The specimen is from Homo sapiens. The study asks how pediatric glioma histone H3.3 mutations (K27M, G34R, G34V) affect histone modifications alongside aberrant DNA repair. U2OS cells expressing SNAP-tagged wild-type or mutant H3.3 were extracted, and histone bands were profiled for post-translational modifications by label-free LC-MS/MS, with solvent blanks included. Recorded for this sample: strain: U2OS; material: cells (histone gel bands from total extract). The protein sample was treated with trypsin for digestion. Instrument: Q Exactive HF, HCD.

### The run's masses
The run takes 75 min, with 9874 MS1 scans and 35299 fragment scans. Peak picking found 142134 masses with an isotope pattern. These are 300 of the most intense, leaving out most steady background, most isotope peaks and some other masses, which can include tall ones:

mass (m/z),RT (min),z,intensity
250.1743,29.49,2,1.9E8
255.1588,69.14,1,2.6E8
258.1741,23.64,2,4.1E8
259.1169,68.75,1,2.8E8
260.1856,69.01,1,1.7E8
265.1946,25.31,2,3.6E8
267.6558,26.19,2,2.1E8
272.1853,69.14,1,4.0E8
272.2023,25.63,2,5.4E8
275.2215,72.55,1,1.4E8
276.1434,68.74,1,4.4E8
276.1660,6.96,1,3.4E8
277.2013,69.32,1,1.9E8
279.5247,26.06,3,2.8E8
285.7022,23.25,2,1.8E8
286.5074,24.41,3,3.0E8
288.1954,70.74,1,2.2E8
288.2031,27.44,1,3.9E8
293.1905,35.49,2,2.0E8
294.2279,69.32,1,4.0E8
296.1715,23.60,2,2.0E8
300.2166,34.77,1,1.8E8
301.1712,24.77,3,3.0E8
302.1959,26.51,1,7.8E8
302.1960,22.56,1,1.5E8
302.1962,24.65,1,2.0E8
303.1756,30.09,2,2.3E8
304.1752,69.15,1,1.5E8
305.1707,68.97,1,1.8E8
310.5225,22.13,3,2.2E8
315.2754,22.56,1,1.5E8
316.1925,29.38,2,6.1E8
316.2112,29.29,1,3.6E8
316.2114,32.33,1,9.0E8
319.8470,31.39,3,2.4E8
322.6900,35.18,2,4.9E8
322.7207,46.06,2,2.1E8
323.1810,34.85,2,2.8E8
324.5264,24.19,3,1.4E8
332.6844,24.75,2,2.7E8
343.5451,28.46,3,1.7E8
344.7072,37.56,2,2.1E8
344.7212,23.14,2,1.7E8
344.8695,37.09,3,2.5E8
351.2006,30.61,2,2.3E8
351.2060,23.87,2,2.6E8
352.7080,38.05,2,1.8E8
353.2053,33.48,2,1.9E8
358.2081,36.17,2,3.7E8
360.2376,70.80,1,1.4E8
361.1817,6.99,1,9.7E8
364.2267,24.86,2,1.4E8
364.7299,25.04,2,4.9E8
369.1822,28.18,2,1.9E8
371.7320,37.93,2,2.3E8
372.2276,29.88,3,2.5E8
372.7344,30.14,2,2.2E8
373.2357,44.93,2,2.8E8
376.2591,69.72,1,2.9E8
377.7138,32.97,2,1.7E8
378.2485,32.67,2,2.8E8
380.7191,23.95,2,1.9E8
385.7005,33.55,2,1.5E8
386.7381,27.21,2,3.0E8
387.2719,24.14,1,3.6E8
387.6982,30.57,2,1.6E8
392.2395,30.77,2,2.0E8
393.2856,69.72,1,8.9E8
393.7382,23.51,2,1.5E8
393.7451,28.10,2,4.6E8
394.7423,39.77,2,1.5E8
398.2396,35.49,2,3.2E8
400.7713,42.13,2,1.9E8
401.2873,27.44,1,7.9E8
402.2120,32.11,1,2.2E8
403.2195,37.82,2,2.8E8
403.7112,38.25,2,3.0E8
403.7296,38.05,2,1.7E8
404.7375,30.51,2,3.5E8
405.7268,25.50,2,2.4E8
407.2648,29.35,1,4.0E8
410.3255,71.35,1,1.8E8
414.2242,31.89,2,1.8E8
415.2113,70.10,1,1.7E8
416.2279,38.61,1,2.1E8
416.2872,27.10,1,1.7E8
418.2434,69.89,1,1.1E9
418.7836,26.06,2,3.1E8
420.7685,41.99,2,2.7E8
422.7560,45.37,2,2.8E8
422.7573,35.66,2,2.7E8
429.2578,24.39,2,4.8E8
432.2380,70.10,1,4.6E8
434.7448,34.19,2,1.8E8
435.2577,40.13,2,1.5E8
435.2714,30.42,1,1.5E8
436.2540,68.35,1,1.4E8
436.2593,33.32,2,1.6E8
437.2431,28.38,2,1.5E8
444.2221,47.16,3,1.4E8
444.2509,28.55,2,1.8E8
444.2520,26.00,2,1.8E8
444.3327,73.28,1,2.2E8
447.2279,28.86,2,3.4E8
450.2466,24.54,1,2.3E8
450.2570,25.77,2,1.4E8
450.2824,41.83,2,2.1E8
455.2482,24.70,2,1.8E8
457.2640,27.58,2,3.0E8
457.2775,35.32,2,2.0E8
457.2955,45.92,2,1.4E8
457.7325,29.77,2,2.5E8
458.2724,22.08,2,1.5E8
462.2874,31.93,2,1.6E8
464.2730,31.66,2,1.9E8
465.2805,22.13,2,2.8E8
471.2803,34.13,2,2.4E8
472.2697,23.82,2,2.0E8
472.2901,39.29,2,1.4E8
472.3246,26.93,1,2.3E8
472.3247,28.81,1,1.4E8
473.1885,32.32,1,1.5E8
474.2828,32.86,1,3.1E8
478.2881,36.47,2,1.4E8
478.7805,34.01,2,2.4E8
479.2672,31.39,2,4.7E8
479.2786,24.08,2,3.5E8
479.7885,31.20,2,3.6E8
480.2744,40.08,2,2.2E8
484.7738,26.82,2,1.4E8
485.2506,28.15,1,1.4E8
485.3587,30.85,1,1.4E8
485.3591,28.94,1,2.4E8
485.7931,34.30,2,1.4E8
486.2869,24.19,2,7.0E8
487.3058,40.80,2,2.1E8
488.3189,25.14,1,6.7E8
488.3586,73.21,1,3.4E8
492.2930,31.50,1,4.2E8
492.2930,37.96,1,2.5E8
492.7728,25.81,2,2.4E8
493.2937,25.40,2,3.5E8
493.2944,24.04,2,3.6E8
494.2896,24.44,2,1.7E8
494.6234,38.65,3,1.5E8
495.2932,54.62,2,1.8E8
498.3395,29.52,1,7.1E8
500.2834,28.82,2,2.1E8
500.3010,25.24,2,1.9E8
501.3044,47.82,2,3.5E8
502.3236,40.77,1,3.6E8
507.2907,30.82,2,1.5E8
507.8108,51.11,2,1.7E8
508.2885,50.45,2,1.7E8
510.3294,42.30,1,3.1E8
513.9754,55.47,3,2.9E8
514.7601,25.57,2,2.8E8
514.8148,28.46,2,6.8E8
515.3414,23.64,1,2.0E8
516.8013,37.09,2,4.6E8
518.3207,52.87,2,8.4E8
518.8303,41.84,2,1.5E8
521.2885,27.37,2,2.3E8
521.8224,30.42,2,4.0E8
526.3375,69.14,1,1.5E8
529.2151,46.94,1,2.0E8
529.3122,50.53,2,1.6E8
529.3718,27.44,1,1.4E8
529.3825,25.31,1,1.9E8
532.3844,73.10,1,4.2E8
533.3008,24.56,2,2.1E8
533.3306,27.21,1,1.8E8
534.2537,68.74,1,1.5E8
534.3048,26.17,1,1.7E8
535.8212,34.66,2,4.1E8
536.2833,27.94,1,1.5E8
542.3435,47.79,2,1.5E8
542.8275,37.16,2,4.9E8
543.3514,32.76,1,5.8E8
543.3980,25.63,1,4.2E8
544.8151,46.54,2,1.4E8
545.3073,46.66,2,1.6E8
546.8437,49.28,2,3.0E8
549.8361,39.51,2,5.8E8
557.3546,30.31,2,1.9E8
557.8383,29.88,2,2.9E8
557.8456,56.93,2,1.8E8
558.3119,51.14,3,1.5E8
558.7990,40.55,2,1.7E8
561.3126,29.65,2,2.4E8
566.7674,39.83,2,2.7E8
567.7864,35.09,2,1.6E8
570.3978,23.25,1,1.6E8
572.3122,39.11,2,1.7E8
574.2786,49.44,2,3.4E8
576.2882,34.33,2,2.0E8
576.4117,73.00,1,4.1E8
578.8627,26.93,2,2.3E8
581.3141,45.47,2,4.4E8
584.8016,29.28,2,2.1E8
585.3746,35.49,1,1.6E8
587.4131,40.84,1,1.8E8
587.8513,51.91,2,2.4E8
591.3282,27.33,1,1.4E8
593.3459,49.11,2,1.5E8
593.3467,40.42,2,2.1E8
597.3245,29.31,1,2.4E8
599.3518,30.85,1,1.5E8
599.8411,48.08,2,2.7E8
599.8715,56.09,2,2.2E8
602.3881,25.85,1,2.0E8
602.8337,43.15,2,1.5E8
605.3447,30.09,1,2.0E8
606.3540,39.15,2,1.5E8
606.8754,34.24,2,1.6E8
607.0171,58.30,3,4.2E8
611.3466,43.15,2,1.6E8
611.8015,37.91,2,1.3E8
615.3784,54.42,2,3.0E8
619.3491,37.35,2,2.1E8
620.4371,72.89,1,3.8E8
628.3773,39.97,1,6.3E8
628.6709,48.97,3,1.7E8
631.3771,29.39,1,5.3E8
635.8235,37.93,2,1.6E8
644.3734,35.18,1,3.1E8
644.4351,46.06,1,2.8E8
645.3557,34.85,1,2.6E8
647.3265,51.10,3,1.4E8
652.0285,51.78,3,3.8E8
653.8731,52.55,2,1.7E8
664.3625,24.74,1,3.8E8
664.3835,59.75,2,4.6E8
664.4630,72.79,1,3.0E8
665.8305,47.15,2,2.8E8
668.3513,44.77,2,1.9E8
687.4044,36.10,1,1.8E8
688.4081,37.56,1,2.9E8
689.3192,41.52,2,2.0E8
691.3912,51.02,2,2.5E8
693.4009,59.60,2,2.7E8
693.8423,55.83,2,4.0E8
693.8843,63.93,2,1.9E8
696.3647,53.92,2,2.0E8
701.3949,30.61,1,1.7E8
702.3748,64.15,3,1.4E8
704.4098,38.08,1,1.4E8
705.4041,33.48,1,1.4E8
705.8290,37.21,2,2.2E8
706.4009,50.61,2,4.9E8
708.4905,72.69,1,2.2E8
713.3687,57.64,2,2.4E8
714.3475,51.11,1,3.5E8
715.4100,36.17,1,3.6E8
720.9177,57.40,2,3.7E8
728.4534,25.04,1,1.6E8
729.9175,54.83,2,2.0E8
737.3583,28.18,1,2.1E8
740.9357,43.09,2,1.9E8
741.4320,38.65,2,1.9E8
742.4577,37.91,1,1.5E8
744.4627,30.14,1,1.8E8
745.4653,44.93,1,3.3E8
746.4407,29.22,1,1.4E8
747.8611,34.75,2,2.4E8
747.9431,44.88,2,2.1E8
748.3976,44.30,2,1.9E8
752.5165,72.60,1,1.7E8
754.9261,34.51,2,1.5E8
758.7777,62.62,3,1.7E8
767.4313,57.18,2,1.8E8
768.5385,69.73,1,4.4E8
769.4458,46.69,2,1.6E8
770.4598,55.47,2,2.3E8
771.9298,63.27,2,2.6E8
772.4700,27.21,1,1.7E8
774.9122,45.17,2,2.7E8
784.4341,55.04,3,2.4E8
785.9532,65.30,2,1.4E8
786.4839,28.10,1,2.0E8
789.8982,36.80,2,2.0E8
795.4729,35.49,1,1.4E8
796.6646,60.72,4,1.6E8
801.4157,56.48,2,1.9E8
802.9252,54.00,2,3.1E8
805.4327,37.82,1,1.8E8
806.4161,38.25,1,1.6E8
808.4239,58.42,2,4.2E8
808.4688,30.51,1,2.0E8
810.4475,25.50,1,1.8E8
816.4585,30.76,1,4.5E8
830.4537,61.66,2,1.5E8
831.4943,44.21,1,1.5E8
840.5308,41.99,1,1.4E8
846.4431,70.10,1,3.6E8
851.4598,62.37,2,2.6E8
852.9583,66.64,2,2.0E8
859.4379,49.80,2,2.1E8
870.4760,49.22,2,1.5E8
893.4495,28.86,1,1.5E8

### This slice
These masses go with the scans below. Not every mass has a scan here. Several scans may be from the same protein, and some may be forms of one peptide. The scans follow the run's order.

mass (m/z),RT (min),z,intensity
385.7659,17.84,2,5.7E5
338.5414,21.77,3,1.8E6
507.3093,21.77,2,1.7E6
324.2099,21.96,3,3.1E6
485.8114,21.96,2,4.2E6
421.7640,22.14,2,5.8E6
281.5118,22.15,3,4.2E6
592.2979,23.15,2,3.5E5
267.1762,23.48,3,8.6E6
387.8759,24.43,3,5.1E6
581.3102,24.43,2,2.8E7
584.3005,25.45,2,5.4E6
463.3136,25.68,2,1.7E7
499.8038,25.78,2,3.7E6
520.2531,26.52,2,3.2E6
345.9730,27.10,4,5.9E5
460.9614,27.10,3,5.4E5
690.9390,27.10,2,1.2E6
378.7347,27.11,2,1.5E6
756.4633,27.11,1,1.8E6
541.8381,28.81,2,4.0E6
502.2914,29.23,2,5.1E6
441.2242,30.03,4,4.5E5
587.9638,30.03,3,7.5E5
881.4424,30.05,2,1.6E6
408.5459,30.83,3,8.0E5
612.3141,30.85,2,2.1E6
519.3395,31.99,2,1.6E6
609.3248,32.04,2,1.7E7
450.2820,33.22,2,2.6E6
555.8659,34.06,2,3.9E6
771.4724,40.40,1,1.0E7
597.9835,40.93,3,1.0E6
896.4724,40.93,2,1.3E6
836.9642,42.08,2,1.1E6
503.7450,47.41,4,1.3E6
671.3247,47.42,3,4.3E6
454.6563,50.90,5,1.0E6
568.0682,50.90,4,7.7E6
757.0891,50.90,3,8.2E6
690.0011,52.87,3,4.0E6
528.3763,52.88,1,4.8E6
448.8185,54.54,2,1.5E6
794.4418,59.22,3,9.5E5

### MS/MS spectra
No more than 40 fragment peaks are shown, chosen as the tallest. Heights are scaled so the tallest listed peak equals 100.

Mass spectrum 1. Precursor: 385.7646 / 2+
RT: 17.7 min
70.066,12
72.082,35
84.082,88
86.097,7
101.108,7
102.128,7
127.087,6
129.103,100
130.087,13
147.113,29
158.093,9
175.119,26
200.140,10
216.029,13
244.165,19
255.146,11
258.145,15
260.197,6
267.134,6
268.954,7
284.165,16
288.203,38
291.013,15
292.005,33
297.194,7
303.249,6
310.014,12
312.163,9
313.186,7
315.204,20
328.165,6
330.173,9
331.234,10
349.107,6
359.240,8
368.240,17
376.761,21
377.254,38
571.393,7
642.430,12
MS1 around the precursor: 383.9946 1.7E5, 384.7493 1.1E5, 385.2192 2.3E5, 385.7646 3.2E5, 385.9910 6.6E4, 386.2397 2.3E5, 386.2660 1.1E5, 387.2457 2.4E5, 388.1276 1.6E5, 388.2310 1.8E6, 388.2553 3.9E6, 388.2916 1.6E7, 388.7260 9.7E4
Peptide: KAKKPAK
Estimated confidence: high, 98%
Next best: none in contention
Peak labels: imm P (70.07); imm K-NH3 (84.08); a1 (101.11); y1-H2O (129.10); y1-NH3 (130.09); y1 (147.11); b2 (200.14); y3-H2O (297.19); y3 (315.20); p-H2O²⁺ (376.76); p-NH3²⁺ (377.25); y5 (571.39); y6 (642.43)

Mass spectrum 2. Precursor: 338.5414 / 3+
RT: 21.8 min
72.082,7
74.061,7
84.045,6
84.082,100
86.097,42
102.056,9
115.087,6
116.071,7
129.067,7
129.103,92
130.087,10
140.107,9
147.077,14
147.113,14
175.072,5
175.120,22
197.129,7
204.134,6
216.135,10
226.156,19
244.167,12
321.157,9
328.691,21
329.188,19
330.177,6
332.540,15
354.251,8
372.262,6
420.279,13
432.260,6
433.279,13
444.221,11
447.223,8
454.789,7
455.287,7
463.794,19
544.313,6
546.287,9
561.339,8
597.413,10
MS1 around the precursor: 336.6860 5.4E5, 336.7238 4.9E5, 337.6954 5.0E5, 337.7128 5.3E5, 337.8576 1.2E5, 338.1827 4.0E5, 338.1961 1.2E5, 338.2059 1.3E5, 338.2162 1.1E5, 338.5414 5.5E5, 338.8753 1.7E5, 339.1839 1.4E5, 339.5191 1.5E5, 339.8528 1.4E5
Peptide: SSKNPKKPK
Estimated confidence: high, 99%
Next best: none in contention
Peak labels: y1²⁺ (74.06); imm K-NH3 (84.08); y1-H2O (129.10); y1-NH3 (130.09); a2 (147.08); y1 (147.11); b2 (175.07); y2-H2O (226.16); y2 (244.17); internal SKN (330.18); p-H2O³⁺ (332.54); y3-H2O (354.25); y3 (372.26); y7²⁺ (420.28); y8-H2O²⁺ (454.79); y8-H2O²⁺+i (455.29); y8²⁺ (463.79); y5 (597.41)

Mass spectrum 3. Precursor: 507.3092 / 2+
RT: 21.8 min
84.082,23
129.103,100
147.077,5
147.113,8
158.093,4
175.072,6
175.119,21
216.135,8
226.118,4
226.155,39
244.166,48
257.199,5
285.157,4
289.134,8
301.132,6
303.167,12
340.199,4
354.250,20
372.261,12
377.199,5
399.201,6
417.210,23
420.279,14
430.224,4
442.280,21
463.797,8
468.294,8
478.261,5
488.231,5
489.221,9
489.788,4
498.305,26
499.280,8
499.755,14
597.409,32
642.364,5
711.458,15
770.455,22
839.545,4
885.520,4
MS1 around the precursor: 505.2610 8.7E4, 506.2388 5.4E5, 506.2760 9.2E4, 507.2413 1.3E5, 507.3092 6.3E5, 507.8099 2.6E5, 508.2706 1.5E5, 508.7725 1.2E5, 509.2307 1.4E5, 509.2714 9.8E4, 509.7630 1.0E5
Same neutral mass as scan 2, in a different charge state and at about the same time. Recurring here: scan 2's b2, y1, y2, y3, y5, y7²⁺ and y8²⁺.
Peptide: SSKNPKKPK
Estimated confidence: high, 99%
Next best: none in contention
Peak labels: imm K-NH3 (84.08); y1-H2O (129.10); a2 (147.08); y1 (147.11); b2 (175.07); internal SK (216.14); y2-H2O (226.16); y2 (244.17); internal KK (257.20); b3-H2O (285.16); b3 (303.17); internal KNP (340.20); y3-H2O (354.25); y3 (372.26); b4-H2O (399.20); b4 (417.21); y7²⁺ (420.28); y8²⁺ (463.80); internal KNPK (468.29); p-H2O²⁺ (498.31); y5 (597.41); b6 (642.36); y6 (711.46); b7 (770.46); y7 (839.55)

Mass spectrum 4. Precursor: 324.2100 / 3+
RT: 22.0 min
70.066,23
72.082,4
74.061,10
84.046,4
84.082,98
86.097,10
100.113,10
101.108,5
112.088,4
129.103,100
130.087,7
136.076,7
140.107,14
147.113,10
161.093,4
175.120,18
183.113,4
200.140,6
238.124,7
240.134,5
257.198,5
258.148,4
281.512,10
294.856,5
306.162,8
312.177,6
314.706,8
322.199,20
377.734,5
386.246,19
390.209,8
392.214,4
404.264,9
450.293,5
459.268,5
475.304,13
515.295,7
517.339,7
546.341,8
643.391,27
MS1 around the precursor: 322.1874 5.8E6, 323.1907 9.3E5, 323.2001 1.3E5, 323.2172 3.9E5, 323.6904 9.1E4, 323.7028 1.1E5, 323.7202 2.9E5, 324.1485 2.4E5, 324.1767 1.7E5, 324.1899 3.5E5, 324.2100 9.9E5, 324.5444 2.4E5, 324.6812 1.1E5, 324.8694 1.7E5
Peptide: AKKPAATRK
Estimated confidence: high, 99%
Next best: none in contention
Peak labels: imm P (70.07); y1²⁺ (74.06); imm K-NH3 (84.08); imm K (101.11); imm R-NH3 (112.09); y1-H2O (129.10); y1-NH3 (130.09); y1 (147.11); b2-NH3 (183.11); b2 (200.14); internal PAA (240.13); y6²⁺ (322.20); y7-NH3²⁺ (377.73); y7²⁺ (386.25); y3 (404.26); y8²⁺ (450.29); y4 (475.30); y5 (546.34); y6 (643.39)

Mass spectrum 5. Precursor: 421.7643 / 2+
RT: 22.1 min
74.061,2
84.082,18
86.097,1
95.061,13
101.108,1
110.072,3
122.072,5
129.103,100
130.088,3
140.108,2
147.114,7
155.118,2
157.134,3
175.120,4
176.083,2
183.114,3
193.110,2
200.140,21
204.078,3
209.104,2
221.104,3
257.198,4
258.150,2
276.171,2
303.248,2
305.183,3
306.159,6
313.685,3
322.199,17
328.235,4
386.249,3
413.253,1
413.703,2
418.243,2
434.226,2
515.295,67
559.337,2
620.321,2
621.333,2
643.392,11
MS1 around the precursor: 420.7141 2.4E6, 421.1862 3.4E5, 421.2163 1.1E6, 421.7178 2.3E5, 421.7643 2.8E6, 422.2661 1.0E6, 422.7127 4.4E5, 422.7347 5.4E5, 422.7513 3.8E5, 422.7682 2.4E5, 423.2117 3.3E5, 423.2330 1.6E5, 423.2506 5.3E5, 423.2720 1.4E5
Compared with scan 4, this peptide measures about 128.09 Da lighter. Recurring here: scan 4's b2. Moved by the same mass, divided by the ion's charge: that scan's y3 to 276.17 (y2 here), y5 to 418.24 (y4 here), y6 to 515.30 (y5 here), y6²⁺ to 258.15 (y5²⁺ here), y7²⁺ to 322.20 (y6²⁺ here).
Peptide: AKKPAATR
Estimated confidence: high, 99%
Next best: none in contention
Peak labels: imm T (74.06); imm K-NH3 (84.08); imm K (101.11); y1 (175.12); b2-NH3 (183.11); b2 (200.14); internal KK (257.20); y5²⁺ (258.15); y2 (276.17); y6-NH3²⁺ (313.69); y6²⁺ (322.20); b3 (328.24); y7²⁺ (386.25); p-NH3²⁺ (413.25); y4 (418.24); y5 (515.30); y6 (643.39)

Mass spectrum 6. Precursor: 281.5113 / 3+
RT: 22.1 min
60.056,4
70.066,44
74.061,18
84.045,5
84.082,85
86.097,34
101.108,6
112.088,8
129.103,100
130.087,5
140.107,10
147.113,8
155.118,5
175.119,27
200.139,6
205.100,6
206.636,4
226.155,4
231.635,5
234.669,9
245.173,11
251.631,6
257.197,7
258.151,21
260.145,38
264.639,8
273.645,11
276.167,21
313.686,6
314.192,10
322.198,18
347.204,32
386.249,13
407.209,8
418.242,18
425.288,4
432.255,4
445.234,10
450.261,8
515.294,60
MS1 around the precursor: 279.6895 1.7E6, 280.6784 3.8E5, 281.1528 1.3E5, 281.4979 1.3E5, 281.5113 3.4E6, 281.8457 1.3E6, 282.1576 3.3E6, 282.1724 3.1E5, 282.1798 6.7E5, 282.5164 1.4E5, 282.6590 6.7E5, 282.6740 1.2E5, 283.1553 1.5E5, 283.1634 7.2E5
The same neutral mass as scan 5, at another charge and at about the same time. Recurring here: scan 5's b2, y1, y2, y4, y5, y5²⁺, y6²⁺ and y7²⁺.
Peptide: AKKPAATR
Estimated confidence: high, 99%
Next best: none in contention
Peak labels: imm P (70.07); imm T (74.06); imm K-NH3 (84.08); imm K (101.11); imm R-NH3 (112.09); y1 (175.12); b2 (200.14); y5²⁺ (258.15); y2 (276.17); y6-NH3²⁺ (313.69); y6²⁺ (322.20); y3 (347.20); y7²⁺ (386.25); y4 (418.24); b4 (425.29); y5 (515.29)

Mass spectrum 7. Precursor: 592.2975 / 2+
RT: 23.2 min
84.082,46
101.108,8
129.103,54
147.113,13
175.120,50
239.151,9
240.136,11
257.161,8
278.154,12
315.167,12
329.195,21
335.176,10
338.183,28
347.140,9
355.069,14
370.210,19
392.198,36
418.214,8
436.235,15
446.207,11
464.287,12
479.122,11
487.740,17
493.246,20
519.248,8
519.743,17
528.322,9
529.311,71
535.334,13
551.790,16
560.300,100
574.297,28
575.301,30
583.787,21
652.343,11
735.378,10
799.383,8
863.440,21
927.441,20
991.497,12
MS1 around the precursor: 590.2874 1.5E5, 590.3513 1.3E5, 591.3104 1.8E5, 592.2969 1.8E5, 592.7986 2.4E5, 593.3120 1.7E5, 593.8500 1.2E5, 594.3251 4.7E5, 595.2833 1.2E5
Peptide: KQQM[Oxidation]GKEYR
Estimated confidence: high, 99%
Next best: none in contention
Peak labels: imm K-NH3 (84.08); a1 (101.11); y1 (175.12); b2-H2O (239.15); b2-NH3 (240.14); b2 (257.16); internal GKE (315.17); y2 (338.18); y8-H2O²⁺ (519.25); y8-NH3²⁺ (519.74); p-CH4SO²⁺ (560.30); p-NH3²⁺ (583.79); y5 (652.34); y6-CH4SO (735.38); y6 (799.38); y7-CH4SO (863.44); y7 (927.44); y8-CH4SO (991.50)

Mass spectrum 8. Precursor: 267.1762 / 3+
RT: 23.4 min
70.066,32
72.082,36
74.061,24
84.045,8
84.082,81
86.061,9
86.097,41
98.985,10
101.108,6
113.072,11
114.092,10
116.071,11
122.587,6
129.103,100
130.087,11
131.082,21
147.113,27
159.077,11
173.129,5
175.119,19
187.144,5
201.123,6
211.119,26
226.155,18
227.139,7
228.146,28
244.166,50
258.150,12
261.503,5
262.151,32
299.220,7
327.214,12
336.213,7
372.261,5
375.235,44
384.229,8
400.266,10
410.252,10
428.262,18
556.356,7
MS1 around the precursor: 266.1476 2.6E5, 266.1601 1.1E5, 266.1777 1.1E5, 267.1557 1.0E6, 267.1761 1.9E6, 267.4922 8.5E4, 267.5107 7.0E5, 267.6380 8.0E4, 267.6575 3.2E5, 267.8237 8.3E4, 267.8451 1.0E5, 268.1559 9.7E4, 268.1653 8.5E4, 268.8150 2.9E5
Peptide: ARVTKPK
Estimated confidence: high, 99%
Next best: none in contention
Peak labels: imm P (70.07); imm V (72.08); y1²⁺ (74.06); imm K-NH3 (84.08); imm K (101.11); y2²⁺ (122.59); y1-H2O (129.10); y1-NH3 (130.09); y1 (147.11); b2-NH3 (211.12); y2-H2O (226.16); y2-NH3 (227.14); b2 (228.15); y2 (244.17); p-NH3³⁺ (261.50); a3 (299.22); b3 (327.21); y3 (372.26); a4 (400.27); b4-H2O (410.25); b4 (428.26); b5 (556.36)

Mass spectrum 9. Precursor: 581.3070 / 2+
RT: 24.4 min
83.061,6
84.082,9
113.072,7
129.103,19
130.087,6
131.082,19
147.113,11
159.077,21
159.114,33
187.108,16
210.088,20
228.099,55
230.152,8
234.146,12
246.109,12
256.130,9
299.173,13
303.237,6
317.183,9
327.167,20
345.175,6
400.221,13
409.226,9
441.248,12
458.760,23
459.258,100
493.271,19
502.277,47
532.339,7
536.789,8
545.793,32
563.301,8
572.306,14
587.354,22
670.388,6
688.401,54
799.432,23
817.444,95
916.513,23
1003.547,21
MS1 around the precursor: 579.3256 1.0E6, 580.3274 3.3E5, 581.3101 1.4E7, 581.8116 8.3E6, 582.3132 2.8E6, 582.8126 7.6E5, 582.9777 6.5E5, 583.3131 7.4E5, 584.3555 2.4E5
Peptide: ASSVETKPGASK
Estimated confidence: high, 99%
Next best: none in contention
Peak labels: imm K-NH3 (84.08); y1-H2O (129.10); y1-NH3 (130.09); a2 (131.08); y1 (147.11); b2 (159.08); internal SV-CO (159.11); internal SV (187.11); b3-H2O (228.10); internal TK (230.15); y2 (234.15); b3 (246.11); a4 (317.18); b4-H2O (327.17); b4 (345.18); y8-H2O²⁺ (400.22); y8²⁺ (409.23); y5-H2O (441.25); y9²⁺ (458.76); y5 (459.26); y10-H2O²⁺ (493.27); y10²⁺ (502.28); y11-H2O²⁺ (536.79); y11²⁺ (545.79); p-H2O²⁺ (572.31); y6 (587.35); y7-H2O (670.39); y7 (688.40); y8-H2O (799.43); y8 (817.44); y9 (916.51); y10 (1003.55)

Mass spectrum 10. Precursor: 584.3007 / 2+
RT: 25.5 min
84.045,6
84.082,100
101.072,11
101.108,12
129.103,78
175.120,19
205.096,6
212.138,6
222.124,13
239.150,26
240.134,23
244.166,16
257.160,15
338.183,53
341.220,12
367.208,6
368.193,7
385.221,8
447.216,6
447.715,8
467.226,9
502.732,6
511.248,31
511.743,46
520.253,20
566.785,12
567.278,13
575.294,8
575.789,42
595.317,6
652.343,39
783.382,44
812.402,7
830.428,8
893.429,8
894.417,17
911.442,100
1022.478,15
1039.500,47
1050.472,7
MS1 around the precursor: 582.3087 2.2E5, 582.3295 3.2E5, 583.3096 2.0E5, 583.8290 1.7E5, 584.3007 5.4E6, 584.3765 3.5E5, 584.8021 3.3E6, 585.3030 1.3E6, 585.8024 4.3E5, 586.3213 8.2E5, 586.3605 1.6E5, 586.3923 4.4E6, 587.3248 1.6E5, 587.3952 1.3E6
Against scan 7, the neutral mass is about 15.99 Da lighter. Shared peaks include that scan's b2, y1, y2 and y5. Moved by the same mass: scan 7's y6 to 783.38, y7 to 911.44.
Peptide: KQQMGKEYR
Estimated confidence: high, 99%
Next best: none in contention
Peak labels: imm E-H2O (84.05); imm K-NH3 (84.08); imm Q (101.07); a1 (101.11); y1 (175.12); b2-H2O (239.15); b2-NH3 (240.13); b2 (257.16); y2 (338.18); b3-H2O (367.21); b3-NH3 (368.19); b3 (385.22); y7-H2O²⁺ (447.22); y7-NH3²⁺ (447.72); y3 (467.23); y8-H2O²⁺ (511.25); y8-NH3²⁺ (511.74); y8²⁺ (520.25); p-H2O²⁺ (575.29); p-NH3²⁺ (575.79); y4 (595.32); y5 (652.34); y6 (783.38); b7-H2O (812.40); y7-H2O (893.43); y7-NH3 (894.42); y7 (911.44); y8-NH3 (1022.48); y8 (1039.50)

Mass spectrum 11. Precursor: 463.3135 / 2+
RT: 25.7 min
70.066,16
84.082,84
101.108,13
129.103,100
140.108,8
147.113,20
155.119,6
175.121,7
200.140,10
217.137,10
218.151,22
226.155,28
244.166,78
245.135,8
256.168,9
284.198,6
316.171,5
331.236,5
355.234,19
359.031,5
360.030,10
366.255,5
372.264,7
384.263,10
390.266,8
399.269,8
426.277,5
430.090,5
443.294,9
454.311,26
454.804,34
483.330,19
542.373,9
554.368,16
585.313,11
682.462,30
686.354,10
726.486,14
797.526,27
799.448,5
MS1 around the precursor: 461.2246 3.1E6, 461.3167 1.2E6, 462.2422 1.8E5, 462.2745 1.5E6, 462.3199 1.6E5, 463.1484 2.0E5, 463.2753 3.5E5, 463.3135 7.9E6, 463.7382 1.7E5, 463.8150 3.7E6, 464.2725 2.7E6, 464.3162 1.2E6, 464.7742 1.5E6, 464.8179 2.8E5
Peptide: KPKTVKPK
Estimated confidence: fairly high, 95%
Next best: none in contention
Peak labels: imm P (70.07); imm K-NH3 (84.08); a1 (101.11); y1-H2O (129.10); y1 (147.11); b2 (226.16); y2 (244.17); y3-NH3 (355.23); y3 (372.26); b7²⁺ (390.27); y7²⁺ (399.27); p-H2O²⁺ (454.31); p-NH3²⁺ (454.80); b5 (554.37); b6 (682.46); y7 (797.53)

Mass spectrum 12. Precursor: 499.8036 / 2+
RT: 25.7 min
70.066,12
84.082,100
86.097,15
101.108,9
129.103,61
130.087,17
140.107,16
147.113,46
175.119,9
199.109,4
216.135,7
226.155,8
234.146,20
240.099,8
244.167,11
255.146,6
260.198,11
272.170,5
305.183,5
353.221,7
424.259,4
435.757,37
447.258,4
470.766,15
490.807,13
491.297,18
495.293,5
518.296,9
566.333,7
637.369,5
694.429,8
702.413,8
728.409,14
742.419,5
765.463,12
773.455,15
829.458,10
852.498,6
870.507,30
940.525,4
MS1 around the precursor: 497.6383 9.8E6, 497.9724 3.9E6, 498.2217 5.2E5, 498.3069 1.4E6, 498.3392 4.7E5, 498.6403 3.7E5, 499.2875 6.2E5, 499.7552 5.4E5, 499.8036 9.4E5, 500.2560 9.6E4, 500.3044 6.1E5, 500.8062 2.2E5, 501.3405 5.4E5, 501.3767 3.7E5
Peptide: KPAK[Propionyl]AAAASK
Estimated confidence: fairly high, 90%
Next best: none in contention
Peak labels: imm P (70.07); imm K-NH3 (84.08); a1 (101.11); y1-H2O (129.10); y1-NH3 (130.09); y1 (147.11); y2-H2O (216.14); b2 (226.16); y2 (234.15); y3 (305.18); internal PAK[Propionyl] (353.22); internal PAK[Propionyl]A (424.26); y9²⁺ (435.76); y5 (447.26); p-NH3²⁺ (491.30); internal PAK[Propionyl]AA (495.29); y6 (518.30); internal PAK[Propionyl]AAA (566.33); b7 (694.43); y7 (702.41); b8 (765.46); y8 (773.46); b9 (852.50); y9 (870.51)

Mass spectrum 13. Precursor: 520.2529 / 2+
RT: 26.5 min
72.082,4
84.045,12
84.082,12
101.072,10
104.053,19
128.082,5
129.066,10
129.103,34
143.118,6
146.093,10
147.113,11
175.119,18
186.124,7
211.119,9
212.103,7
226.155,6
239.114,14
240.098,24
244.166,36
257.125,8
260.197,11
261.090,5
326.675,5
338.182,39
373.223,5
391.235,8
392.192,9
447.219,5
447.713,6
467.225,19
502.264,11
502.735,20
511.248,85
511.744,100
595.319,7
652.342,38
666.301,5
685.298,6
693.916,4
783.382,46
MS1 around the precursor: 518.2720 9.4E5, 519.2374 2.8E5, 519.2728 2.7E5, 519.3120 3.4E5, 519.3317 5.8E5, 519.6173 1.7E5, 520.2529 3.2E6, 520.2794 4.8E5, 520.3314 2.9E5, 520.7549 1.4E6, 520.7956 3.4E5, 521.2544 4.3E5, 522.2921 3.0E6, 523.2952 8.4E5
Relative to scan 10, this peptide measures about 128.10 Da lighter. Shared peaks include that scan's y1, y2, y3, y4, y5 and y6. Moved by the same mass: scan 10's b3 to 257.13 (b2 here).
Peptide: QQMGKEYR
Estimated confidence: high, 99%
Next best: none in contention
Peak labels: imm E-H2O (84.05); imm K-NH3 (84.08); a1 (101.07); imm M (104.05); y1 (175.12); internal GK (186.12); b2-H2O (239.11); b2-NH3 (240.10); b2 (257.13); y5²⁺ (326.68); y2 (338.18); y6²⁺ (392.19); y7-H2O²⁺ (447.22); y7-NH3²⁺ (447.71); y3 (467.23); p-H2O²⁺ (511.25); p-NH3²⁺ (511.74); y4 (595.32); y5 (652.34); b6-NH3 (685.30); y6 (783.38)

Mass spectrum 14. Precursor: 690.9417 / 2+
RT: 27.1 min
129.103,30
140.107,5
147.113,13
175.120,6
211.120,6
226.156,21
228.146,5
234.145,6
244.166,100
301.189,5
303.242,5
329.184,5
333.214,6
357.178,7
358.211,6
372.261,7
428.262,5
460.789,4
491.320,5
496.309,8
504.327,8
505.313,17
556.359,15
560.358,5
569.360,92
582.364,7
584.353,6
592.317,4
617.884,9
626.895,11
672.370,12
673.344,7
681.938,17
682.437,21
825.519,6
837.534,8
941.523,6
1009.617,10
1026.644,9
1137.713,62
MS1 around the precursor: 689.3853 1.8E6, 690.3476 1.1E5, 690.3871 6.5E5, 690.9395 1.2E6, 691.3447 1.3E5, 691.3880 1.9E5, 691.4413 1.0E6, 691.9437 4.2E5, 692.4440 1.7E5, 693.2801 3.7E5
Against scan 8, the neutral mass is about 581.36 Da heavier. The peaks in common include that scan's b2, b4, b5, y1, y2 and y3.
Peptide: ARVTKPK[Propionyl]TAKPK
Estimated confidence: fairly high, 85%
Next best: something else [very low, 15%]
Peak labels: y1-H2O (129.10); y1 (147.11); b2-NH3 (211.12); y2-H2O (226.16); b2 (228.15); y2 (244.17); internal TAK (301.19); y3 (372.26); b4 (428.26); b8-H2O²⁺ (460.79); b9-H2O²⁺ (496.31); b9²⁺ (505.31); b5 (556.36); b10-H2O²⁺ (560.36); b10²⁺ (569.36); internal PK[Propionyl]TAK (582.36); b11²⁺ (617.88); p-H2O²⁺ (681.94); p-H2O²⁺+i (682.44); y7 (825.52); b7 (837.53); b9 (1009.62); b10 (1137.71)

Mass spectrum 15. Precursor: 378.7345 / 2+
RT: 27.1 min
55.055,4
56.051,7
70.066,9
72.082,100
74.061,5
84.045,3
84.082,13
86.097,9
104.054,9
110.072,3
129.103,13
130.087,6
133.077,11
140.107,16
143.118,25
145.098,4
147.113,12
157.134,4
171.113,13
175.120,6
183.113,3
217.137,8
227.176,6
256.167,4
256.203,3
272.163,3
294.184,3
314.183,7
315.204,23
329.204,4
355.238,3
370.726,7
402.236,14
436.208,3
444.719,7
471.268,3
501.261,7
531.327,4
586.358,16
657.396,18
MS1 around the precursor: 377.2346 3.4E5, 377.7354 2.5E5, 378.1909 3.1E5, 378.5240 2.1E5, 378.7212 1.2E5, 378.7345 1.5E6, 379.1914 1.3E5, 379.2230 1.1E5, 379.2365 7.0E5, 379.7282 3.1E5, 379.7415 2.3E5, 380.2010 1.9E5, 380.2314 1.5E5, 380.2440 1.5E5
Peptide: VAK[Propionyl]SPAK
Estimated confidence: fairly high, 85%
Next best: something else [very low, 15%]
Peak labels: imm P (70.07); imm V (72.08); imm K-NH3 (84.08); y1-H2O (129.10); y1-NH3 (130.09); a2 (143.12); y1 (147.11); b2 (171.11); internal AK[Propionyl] (256.17); internal K[Propionyl]S (272.16); y3 (315.20); y6²⁺ (329.20); b3 (355.24); y4 (402.24); y5 (586.36); y6 (657.40)

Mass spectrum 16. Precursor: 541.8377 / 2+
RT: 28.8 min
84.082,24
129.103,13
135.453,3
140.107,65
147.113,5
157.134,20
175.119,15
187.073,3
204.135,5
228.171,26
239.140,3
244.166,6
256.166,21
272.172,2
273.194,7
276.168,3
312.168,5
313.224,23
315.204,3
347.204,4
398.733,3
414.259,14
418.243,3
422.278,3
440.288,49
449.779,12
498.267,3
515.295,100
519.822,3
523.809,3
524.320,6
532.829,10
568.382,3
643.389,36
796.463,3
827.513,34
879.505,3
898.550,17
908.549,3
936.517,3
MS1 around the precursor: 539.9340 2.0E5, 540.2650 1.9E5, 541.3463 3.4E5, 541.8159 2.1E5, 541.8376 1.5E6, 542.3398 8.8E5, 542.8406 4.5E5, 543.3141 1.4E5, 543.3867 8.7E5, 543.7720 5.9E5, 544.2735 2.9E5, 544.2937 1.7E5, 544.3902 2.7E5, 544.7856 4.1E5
Against scan 5, this peptide measures about 240.15 Da heavier. The peaks in common include that scan's y1, y2, y4, y5 and y6. Moved by the same mass: that scan's b2 to 440.29 (b3 here), b3 to 568.38 (b4 here).
Peptide: K[Propionyl]AK[Propionyl]KPAATR
Estimated confidence: low, 60%
Next best: [Propionyl]-KAK[Propionyl]KPAATR [very low, 30%]
Too few site-determining ions to place the modification firmly.
Peak labels (best match): imm K-NH3 (84.08); a1 (157.13); y1 (175.12); a2 (228.17); b2-NH3 (239.14); b2 (256.17); y2 (276.17); internal K[Propionyl]K (313.22); y3 (347.20); y7²⁺ (414.26); y4 (418.24); b3-H2O (422.28); b3 (440.29); y8²⁺ (449.78); y5-NH3 (498.27); y5 (515.30); p-H2O²⁺ (532.83); b4 (568.38); y6 (643.39); y7 (827.51); y8 (898.55)

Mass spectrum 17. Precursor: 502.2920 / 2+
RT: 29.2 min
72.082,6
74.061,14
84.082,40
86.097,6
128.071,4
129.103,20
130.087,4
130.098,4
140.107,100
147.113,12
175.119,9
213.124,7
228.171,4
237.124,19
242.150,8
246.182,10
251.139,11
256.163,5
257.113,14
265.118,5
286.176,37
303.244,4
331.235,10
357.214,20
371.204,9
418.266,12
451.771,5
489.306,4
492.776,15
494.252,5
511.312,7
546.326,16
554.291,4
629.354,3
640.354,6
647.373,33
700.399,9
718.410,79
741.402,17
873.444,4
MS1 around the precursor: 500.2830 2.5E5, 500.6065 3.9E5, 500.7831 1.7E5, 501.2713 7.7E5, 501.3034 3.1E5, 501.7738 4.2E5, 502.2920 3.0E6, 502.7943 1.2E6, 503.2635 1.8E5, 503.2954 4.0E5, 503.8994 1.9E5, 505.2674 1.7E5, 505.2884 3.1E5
Peptide: TK[Propionyl]ATGASK[Propionyl]K
Estimated confidence: fairly high, 90%
Next best: none in contention
Peak labels: a1 (74.06); imm K-NH3 (84.08); y1-H2O (129.10); y1-NH3 (130.09); y1 (147.11); b2 (286.18); y2 (331.24); b3 (357.21); y3 (418.27); y8²⁺ (451.77); y4 (489.31); y5 (546.33); y6 (647.37); y7-H2O (700.40); y7 (718.41)

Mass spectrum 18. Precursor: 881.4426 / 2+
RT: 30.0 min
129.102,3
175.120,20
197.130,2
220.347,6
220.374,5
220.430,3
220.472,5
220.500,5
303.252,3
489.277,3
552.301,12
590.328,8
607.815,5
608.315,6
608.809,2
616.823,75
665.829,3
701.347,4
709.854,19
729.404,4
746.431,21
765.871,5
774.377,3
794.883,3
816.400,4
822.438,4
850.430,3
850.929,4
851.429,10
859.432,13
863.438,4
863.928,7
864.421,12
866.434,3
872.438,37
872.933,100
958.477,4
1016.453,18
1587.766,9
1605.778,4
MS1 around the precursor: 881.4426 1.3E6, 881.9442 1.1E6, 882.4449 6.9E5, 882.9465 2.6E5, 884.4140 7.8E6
Peptide: ITEADEKNDRTSLNR
Estimated confidence: high, 99%
Next best: none in contention
Peak labels: y1 (175.12); b2-H2O (197.13); y4 (489.28); y9²⁺ (552.30); y5 (590.33); y10-H2O²⁺ (607.82); y10-NH3²⁺ (608.32); y10²⁺ (616.82); y11-NH3²⁺ (665.83); y12-NH3²⁺ (701.35); y12²⁺ (709.85); y6-NH3 (729.40); y6 (746.43); y13²⁺ (774.38); p-H2O²⁺ (872.44); p-NH3²⁺ (872.93); y8-NH3 (958.48); b9 (1016.45); b14 (1587.77)

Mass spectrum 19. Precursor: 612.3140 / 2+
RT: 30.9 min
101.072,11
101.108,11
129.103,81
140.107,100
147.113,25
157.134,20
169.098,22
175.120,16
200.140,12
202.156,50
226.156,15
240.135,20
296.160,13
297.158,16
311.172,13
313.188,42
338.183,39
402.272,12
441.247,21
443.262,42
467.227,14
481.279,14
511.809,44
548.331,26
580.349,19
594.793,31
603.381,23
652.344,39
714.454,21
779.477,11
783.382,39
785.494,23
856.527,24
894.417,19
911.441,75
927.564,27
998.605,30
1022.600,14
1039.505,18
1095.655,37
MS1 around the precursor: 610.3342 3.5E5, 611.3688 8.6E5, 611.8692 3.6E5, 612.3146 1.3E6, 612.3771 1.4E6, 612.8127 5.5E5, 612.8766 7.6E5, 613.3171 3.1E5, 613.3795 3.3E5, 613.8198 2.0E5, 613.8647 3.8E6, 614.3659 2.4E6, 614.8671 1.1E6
Against scan 10, this peptide measures about 56.03 Da heavier. Shared peaks include scan 10's y1, y2, y3, y5, y6, y7 and y8. Moved by the same mass: that scan's b2 to 313.19, b3 to 441.25.
Peptide: K[Propionyl]QQMGKEYR
Estimated confidence: fairly high, 85%
Next best: something else [very low, 15%]
Peak labels: imm Q (101.07); imm K (101.11); a1 (157.13); y1 (175.12); b2-NH3 (296.16); b2 (313.19); y2 (338.18); b3 (441.25); y3 (467.23); y5 (652.34); y6 (783.38); y7-NH3 (894.42); y7 (911.44); y8 (1039.51)

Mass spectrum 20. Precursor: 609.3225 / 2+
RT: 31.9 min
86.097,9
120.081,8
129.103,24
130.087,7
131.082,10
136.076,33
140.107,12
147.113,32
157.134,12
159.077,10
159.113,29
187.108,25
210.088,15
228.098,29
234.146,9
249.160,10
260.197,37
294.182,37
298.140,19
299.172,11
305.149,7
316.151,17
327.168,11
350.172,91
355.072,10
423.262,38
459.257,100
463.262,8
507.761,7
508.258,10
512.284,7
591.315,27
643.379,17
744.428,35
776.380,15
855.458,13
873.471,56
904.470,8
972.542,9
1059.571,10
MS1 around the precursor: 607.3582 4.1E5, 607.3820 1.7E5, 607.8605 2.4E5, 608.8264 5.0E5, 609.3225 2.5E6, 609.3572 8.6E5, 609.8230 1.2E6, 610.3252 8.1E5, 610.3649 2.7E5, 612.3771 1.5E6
Against scan 9, this peptide measures about 56.03 Da heavier. Recurring here: scan 9's b2, y1, y2 and y5. Shifted by that mass: scan 9's y6 to 643.38, y7 to 744.43, y8 to 873.47, y9 to 972.54, y10 to 1059.57.
Peptide: ASSVETK[Propionyl]PGASK
Estimated confidence: fairly high, 90%
Next best: none in contention
Peak labels: y1-H2O (129.10); y1-NH3 (130.09); a2 (131.08); y1 (147.11); b2 (159.08); b3-H2O (228.10); y2 (234.15); internal SVE-H2O (298.14); internal SVE (316.15); b4-H2O (327.17); y5 (459.26); y6 (643.38); y7 (744.43); y8-H2O (855.46); y8 (873.47); y9 (972.54); y10 (1059.57)

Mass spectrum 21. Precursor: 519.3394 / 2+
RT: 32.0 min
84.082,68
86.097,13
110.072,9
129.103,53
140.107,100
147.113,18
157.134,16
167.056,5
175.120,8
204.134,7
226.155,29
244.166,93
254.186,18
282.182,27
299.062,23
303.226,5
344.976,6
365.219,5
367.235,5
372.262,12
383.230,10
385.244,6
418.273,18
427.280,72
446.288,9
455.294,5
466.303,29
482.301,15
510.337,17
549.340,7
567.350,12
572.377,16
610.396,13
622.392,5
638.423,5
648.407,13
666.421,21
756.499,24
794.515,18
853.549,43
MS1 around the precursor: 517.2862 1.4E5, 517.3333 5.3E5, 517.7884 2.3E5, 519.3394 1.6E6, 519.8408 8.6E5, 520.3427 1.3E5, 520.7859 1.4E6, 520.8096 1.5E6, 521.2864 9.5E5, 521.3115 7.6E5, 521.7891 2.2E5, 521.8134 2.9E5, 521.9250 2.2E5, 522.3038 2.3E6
Against scan 11, the neutral mass is about 112.05 Da heavier. The peaks in common include scan 11's y1, y2 and y3. Shifted by that mass, divided by the ion's charge: that scan's b5 to 666.42, b6 to 794.52, b7²⁺ to 446.29.
Peptide: [Propionyl]-KPK[Propionyl]TVKPK
Estimated confidence: medium, 70%
Next best: K[Propionyl]PK[Propionyl]TVKPK [very low, 20%]
Too few site-determining ions to place the modification firmly.
Peak labels (best match): imm K-NH3 (84.08); y1-H2O (129.10); y1 (147.11); a1 (157.13); y2-H2O (226.16); y2 (244.17); a2 (254.19); b2 (282.18); internal PK[Propionyl]T-H2O (365.22); internal K[Propionyl]TV-H2O (367.24); y3 (372.26); internal PK[Propionyl]T (383.23); internal K[Propionyl]TV (385.24); y7-H2O²⁺ (418.27); y7²⁺ (427.28); b7²⁺ (446.29); b3 (466.30); internal PK[Propionyl]TV (482.30); p-H2O²⁺ (510.34); b4-H2O (549.34); b4 (567.35); y5 (572.38); internal PK[Propionyl]TVK (610.40); a5 (638.42); b5-H2O (648.41); b5 (666.42); y6 (756.50); b6 (794.52); y7 (853.55)

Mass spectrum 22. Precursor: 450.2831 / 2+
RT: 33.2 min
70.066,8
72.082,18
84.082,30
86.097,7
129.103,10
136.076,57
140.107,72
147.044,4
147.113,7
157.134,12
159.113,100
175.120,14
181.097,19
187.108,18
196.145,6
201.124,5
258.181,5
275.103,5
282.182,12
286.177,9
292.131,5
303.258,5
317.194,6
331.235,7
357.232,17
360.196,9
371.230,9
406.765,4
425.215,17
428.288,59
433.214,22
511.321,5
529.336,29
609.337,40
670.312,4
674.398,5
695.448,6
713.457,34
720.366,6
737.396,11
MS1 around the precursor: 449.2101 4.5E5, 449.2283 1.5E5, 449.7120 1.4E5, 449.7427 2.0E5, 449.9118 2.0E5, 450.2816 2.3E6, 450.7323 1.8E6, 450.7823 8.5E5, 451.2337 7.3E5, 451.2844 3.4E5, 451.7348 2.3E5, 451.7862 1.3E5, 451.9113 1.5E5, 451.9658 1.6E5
Peptide: SVK[Propionyl]TPK[Propionyl]K
Estimated confidence: fairly high, 90%
Next best: none in contention
Peak labels: imm P (70.07); imm V (72.08); imm K-NH3 (84.08); y1-H2O (129.10); y1 (147.11); a2 (159.11); b2 (187.11); internal K[Propionyl]T-CO (258.18); internal PK[Propionyl] (282.18); internal K[Propionyl]T (286.18); y2 (331.24); y5²⁺ (357.23); b3 (371.23); y6²⁺ (406.77); y3 (428.29); y4-H2O (511.32); y4 (529.34); y5-H2O (695.45); y5 (713.46)

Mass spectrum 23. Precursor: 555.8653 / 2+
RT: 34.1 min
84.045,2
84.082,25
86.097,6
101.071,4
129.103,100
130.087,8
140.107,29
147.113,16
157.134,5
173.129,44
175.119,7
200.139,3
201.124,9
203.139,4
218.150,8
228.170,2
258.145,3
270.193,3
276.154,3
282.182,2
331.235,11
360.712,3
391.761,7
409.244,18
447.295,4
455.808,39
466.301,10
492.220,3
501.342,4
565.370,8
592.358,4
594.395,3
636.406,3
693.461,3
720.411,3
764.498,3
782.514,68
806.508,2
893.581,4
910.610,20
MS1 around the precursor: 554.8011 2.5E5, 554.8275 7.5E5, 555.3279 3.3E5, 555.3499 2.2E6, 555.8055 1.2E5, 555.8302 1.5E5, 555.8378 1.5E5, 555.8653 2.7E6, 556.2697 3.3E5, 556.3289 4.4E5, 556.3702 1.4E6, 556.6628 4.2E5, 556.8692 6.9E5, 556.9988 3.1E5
Peptide: TVKPK[Propionyl]K[Propionyl]VAK
Estimated confidence: medium, 80%
Next best: something else [very low, 20%]
Peak labels: imm K-NH3 (84.08); y1-H2O (129.10); y1-NH3 (130.09); y1 (147.11); a2 (173.13); y2-H2O (200.14); b2 (201.12); y2 (218.15); internal VK (228.17); internal PK[Propionyl] (282.18); y6²⁺ (391.76); b4-NH3 (409.24); b7²⁺ (447.30); y7²⁺ (455.81); internal PK[Propionyl]K[Propionyl] (466.30); y4 (501.34); internal PK[Propionyl]K[Propionyl]V (565.37); internal KPK[Propionyl]K[Propionyl] (594.40); internal PK[Propionyl]K[Propionyl]VA (636.41); y6 (782.51); b7 (893.58); y7 (910.61)

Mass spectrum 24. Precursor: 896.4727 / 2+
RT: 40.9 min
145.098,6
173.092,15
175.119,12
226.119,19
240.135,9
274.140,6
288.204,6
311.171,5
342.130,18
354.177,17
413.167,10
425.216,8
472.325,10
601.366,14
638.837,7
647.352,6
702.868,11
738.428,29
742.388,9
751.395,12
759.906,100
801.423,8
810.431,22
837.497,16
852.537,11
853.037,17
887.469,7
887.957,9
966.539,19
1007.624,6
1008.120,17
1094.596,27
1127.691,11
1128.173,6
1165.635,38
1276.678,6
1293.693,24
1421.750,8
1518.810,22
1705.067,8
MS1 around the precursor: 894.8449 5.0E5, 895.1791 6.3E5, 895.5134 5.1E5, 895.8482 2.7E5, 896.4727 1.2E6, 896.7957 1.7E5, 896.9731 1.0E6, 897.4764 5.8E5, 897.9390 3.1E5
Peptide: TATPQQAQEVHEK[Propionyl]LR
Estimated confidence: fairly high, 90%
Next best: none in contention
Peak labels: a2 (145.10); b2 (173.09); y1 (175.12); internal PQ (226.12); b3 (274.14); y2 (288.20); internal PQQ (354.18); internal PQQA (425.22); y3 (472.33); y4 (601.37); y10-NH3²⁺ (638.84); y10²⁺ (647.35); y11-NH3²⁺ (702.87); y5 (738.43); y12-NH3²⁺ (751.40); y12²⁺ (759.91); y13-H2O²⁺ (801.42); y13²⁺ (810.43); y6 (837.50); p-H2O²⁺ (887.47); p-NH3²⁺ (887.96); y7 (966.54); y8 (1094.60); y9 (1165.64); y10-NH3 (1276.68); y10 (1293.69); y11 (1421.75); y12 (1518.81)

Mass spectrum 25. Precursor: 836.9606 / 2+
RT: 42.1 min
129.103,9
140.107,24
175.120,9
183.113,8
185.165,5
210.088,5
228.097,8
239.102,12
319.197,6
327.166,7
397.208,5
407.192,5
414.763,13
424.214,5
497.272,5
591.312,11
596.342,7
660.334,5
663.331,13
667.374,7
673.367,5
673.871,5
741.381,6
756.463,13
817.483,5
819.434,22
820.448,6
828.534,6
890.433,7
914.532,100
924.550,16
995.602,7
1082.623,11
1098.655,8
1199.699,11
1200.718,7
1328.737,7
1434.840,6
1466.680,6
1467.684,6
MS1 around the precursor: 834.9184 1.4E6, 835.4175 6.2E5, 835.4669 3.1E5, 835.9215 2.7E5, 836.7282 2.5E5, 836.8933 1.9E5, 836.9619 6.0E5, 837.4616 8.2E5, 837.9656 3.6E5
Peptide: ASSVETK[Propionyl]PGASK[Propionyl]VATK
Estimated confidence: low, 40%
Next best: something else [low, 60%]
Peak labels: y1-H2O (129.10); b3-H2O (228.10); y3 (319.20); b4-H2O (327.17); internal PGASK[Propionyl] (497.27); internal PGASK[Propionyl]V (596.34); b7-H2O (741.38); y8 (817.48); y9 (914.53); y10 (1098.66); y11 (1199.70); y12 (1328.74)

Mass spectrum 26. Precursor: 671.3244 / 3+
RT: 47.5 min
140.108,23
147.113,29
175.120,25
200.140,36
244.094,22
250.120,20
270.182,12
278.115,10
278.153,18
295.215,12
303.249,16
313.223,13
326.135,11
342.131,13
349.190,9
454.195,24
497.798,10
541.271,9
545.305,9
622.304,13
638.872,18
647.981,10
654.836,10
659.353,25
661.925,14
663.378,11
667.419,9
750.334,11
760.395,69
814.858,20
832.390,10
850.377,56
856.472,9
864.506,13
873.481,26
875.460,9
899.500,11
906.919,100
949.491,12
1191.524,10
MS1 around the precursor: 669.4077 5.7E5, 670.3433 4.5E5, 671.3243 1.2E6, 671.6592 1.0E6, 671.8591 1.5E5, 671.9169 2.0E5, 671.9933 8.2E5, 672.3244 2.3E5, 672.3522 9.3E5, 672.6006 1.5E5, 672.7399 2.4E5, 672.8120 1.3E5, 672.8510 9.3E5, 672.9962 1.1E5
Peptide: AKLAEQAERYDDMAAAMK
Estimated confidence: fairly high, 90%
Next best: none in contention
Peak labels: y1 (147.11); b2 (200.14); y2 (278.15); b3-H2O (295.22); b3 (313.22); y3 (349.19); y6 (622.30); y13²⁺ (750.33); y14²⁺ (814.86); b15²⁺ (832.39); y15²⁺ (850.38); y16²⁺ (906.92)

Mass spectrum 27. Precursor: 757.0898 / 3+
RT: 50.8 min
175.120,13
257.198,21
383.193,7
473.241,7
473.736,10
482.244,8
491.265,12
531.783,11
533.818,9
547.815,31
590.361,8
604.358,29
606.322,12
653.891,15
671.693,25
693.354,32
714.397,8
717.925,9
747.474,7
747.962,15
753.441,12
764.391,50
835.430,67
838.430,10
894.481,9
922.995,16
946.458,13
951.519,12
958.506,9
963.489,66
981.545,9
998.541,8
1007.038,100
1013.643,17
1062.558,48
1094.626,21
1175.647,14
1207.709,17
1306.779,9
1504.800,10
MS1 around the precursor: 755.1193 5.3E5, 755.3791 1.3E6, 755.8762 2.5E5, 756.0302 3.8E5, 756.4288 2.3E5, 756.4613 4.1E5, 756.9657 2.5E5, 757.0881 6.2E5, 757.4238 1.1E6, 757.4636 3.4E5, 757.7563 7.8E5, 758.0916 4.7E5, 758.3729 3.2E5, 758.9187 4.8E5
Peptide: KKPAGPSVSELIVQAASSSKER
Estimated confidence: high, 99%
Next best: none in contention
Peak labels: y1 (175.12); b2 (257.20); y9-H2O²⁺ (473.24); y9-NH3²⁺ (473.74); y9²⁺ (482.24); y10²⁺ (531.78); b11²⁺ (547.82); b12²⁺ (604.36); y5 (606.32); b13²⁺ (653.89); y20³⁺ (671.69); y6 (693.35); y21³⁺ (714.40); b14²⁺ (717.93); b15²⁺ (753.44); y7 (764.39); y8 (835.43); y17²⁺ (894.48); y18²⁺ (923.00); y9-NH3 (946.46); y19²⁺ (958.51); y9 (963.49); b10 (981.55); y20²⁺ (1007.04); y10 (1062.56); b11 (1094.63); y11 (1175.65); b12 (1207.71); b13 (1306.78); y14 (1504.80)

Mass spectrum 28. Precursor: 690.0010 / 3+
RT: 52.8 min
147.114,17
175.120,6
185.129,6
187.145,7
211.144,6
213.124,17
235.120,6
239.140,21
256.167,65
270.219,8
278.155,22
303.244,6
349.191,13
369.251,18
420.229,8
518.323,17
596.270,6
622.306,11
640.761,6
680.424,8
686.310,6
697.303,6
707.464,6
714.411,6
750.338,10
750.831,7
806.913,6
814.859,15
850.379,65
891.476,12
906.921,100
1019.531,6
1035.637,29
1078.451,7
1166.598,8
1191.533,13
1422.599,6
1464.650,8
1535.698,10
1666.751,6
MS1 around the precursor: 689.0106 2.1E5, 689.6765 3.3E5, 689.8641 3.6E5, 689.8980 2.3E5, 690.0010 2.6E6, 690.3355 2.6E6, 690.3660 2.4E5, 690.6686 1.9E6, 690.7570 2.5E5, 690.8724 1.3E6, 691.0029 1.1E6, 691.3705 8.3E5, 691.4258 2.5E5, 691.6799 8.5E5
Relative to scan 26, the neutral mass is about 56.03 Da heavier. Recurring here: that scan's y1, y2, y3, y6, y13²⁺, y14²⁺, y15²⁺ and y16²⁺. Shifted by that mass: that scan's b2 to 256.17, b3 to 369.25.
Peptide: AK[Propionyl]LAEQAERYDDMAAAMK
Estimated confidence: fairly high, 90%
Next best: none in contention
Peak labels: y1 (147.11); b3²⁺ (185.13); b2-NH3 (239.14); b2 (256.17); y2 (278.16); y3 (349.19); b3 (369.25); y4 (420.23); y6 (622.31); y12²⁺ (686.31); y13²⁺ (750.34); y14²⁺ (814.86); y15²⁺ (850.38); y16²⁺ (906.92)

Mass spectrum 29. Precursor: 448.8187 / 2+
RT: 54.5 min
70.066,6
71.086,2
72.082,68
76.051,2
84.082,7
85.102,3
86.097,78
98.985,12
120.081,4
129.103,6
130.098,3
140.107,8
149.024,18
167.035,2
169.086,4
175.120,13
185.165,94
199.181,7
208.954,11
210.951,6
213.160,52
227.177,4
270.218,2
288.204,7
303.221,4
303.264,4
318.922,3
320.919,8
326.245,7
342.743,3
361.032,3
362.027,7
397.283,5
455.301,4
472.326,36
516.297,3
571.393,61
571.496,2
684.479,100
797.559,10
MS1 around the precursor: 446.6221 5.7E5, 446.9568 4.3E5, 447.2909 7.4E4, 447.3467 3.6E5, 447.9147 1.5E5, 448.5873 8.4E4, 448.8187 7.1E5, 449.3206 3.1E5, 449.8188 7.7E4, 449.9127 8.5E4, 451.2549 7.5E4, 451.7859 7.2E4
Peptide: VLLVK[Propionyl]IR
Estimated confidence: fairly high, 90%
Next best: none in contention
Peak labels: imm V (72.08); imm L/I (86.10); y1 (175.12); a2 (185.17); internal LL-CO (199.18); b2 (213.16); internal LL (227.18); y2 (288.20); b3 (326.25); y5²⁺ (342.74); internal LVK[Propionyl] (397.28); y3-NH3 (455.30); y3 (472.33); y4 (571.39); y5 (684.48); y6 (797.56)

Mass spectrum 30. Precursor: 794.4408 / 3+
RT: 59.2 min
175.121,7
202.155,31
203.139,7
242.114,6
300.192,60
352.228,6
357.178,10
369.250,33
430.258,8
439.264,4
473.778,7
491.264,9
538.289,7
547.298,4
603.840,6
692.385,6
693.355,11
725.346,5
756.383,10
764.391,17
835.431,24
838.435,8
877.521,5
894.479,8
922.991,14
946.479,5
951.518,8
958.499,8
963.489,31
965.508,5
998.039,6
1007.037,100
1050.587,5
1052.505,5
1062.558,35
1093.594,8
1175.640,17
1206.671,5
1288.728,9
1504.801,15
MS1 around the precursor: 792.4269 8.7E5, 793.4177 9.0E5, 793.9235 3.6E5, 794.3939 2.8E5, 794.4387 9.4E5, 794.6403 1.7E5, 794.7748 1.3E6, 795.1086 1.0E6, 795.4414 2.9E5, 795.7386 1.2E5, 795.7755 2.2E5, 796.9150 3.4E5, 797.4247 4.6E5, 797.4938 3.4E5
Against scan 27, the neutral mass is about 112.05 Da heavier. The peaks in common include that scan's y8, y9, y10, y11, y14, y17²⁺, y18²⁺ and y20²⁺. Moved by the same mass, divided by the ion's charge: scan 27's b2 to 369.25, b10 to 1093.59, b11 to 1206.67, b11²⁺ to 603.84.
Peptide: [Propionyl]-KK[Propionyl]PAGPSVSELIVQAASSSKER
Estimated confidence: medium, 65%
Next best: K[Propionyl]K[Propionyl]PAGPSVSELIVQAASSSKER [very low, 25%]
Too few site-determining ions to place the modification firmly.
Peak labels (best match): y1 (175.12); internal GPS (242.11); b2-NH3 (352.23); b2 (369.25); b8-H2O²⁺ (430.26); b8²⁺ (439.26); b9-H2O²⁺ (473.78); b10-H2O²⁺ (538.29); b10²⁺ (547.30); b11²⁺ (603.84); y6 (693.36); y7 (764.39); y8 (835.43); b8 (877.52); y17²⁺ (894.48); y18²⁺ (922.99); y9 (963.49); y20-H2O²⁺ (998.04); y20²⁺ (1007.04); y10 (1062.56); b10 (1093.59); y11 (1175.64); b11 (1206.67); y12 (1288.73); y14 (1504.80)

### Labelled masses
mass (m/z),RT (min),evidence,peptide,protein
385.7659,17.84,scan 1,KAKKPAK,H1-1
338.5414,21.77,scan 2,SSKNPKKPK,H1-1
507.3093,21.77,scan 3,SSKNPKKPK,H1-1
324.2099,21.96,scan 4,AKKPAATRK,H1-1
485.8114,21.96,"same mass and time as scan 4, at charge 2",AKKPAATRK,H1-1
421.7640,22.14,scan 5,AKKPAATR,H1-1
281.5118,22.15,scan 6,AKKPAATR,H1-1
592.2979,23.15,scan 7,KQQM[Oxidation]GKEYR,YWHAB
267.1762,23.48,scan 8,ARVTKPK,H1-1
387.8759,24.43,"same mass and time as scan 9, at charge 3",ASSVETKPGASK,H1-1
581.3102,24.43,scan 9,ASSVETKPGASK,H1-1
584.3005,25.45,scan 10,KQQMGKEYR,YWHAB
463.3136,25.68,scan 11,KPKTVKPK,H1-1
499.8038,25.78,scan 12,KPAK[Propionyl]AAAASK,H1-1
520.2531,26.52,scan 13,QQMGKEYR,YWHAB
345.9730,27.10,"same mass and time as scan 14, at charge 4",ARVTKPK[Propionyl]TAKPK,H1-1
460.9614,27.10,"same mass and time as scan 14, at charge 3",ARVTKPK[Propionyl]TAKPK,H1-1
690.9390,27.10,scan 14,ARVTKPK[Propionyl]TAKPK,H1-1
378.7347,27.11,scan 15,VAK[Propionyl]SPAK,H1-1
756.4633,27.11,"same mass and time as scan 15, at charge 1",VAK[Propionyl]SPAK,H1-1
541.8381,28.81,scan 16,K[Propionyl]AK[Propionyl]KPAATR (site uncertain),H1-1
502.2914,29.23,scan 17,TK[Propionyl]ATGASK[Propionyl]K,H1-1
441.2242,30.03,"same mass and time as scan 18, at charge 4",ITEADEKNDRTSLNR,MRPL46
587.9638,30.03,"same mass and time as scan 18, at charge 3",ITEADEKNDRTSLNR,MRPL46
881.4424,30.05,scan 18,ITEADEKNDRTSLNR,MRPL46
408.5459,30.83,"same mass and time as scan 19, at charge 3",K[Propionyl]QQMGKEYR,YWHAB
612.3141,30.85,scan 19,K[Propionyl]QQMGKEYR,YWHAB
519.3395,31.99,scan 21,[Propionyl]-KPK[Propionyl]TVKPK (site uncertain),H1-1
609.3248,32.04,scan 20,ASSVETK[Propionyl]PGASK,H1-1
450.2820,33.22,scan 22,SVK[Propionyl]TPK[Propionyl]K,H1-1
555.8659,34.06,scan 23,TVKPK[Propionyl]K[Propionyl]VAK (uncertain),"H1-1, if the peptide is right"
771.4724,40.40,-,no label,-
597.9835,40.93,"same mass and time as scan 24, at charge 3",TATPQQAQEVHEK[Propionyl]LR,TPI1
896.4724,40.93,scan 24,TATPQQAQEVHEK[Propionyl]LR,TPI1
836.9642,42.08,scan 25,ASSVETK[Propionyl]PGASK[Propionyl]VATK (only a guess),"H1-1, if the peptide is right"
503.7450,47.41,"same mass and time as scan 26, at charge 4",AKLAEQAERYDDMAAAMK,YWHAB
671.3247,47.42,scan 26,AKLAEQAERYDDMAAAMK,YWHAB
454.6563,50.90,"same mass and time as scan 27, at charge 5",KKPAGPSVSELIVQAASSSKER,H1-1
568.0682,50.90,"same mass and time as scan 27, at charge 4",KKPAGPSVSELIVQAASSSKER,H1-1
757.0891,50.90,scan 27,KKPAGPSVSELIVQAASSSKER,H1-1
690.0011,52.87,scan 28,AK[Propionyl]LAEQAERYDDMAAAMK,YWHAB
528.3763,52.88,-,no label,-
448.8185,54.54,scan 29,VLLVK[Propionyl]IR,HK1 (or a close relative)
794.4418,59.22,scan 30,[Propionyl]-KK[Propionyl]PAGPSVSELIVQAASSSKER (site uncertain),H1-1

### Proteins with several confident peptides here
- Scans 1, 2, 3, 4, 5, 6, 8, 9, 11, 12, 14, 15, 16, 17, 20, 21, 22, 27 and 30: 14 peptides of Histone H1.1 (H1-1, Q02539). These scans cover residues 23-57, 114-125, 130-138, 149-178, 180-186 and 197-208 of its 215 residues. Scans 23 and 25 may belong here too.
- Scans 7, 10, 13, 19, 26 and 28: 3 peptides of 14-3-3 protein beta/alpha (YWHAB, P31946). These scans cover residues 12-29 and 77-85 of its 246 residues.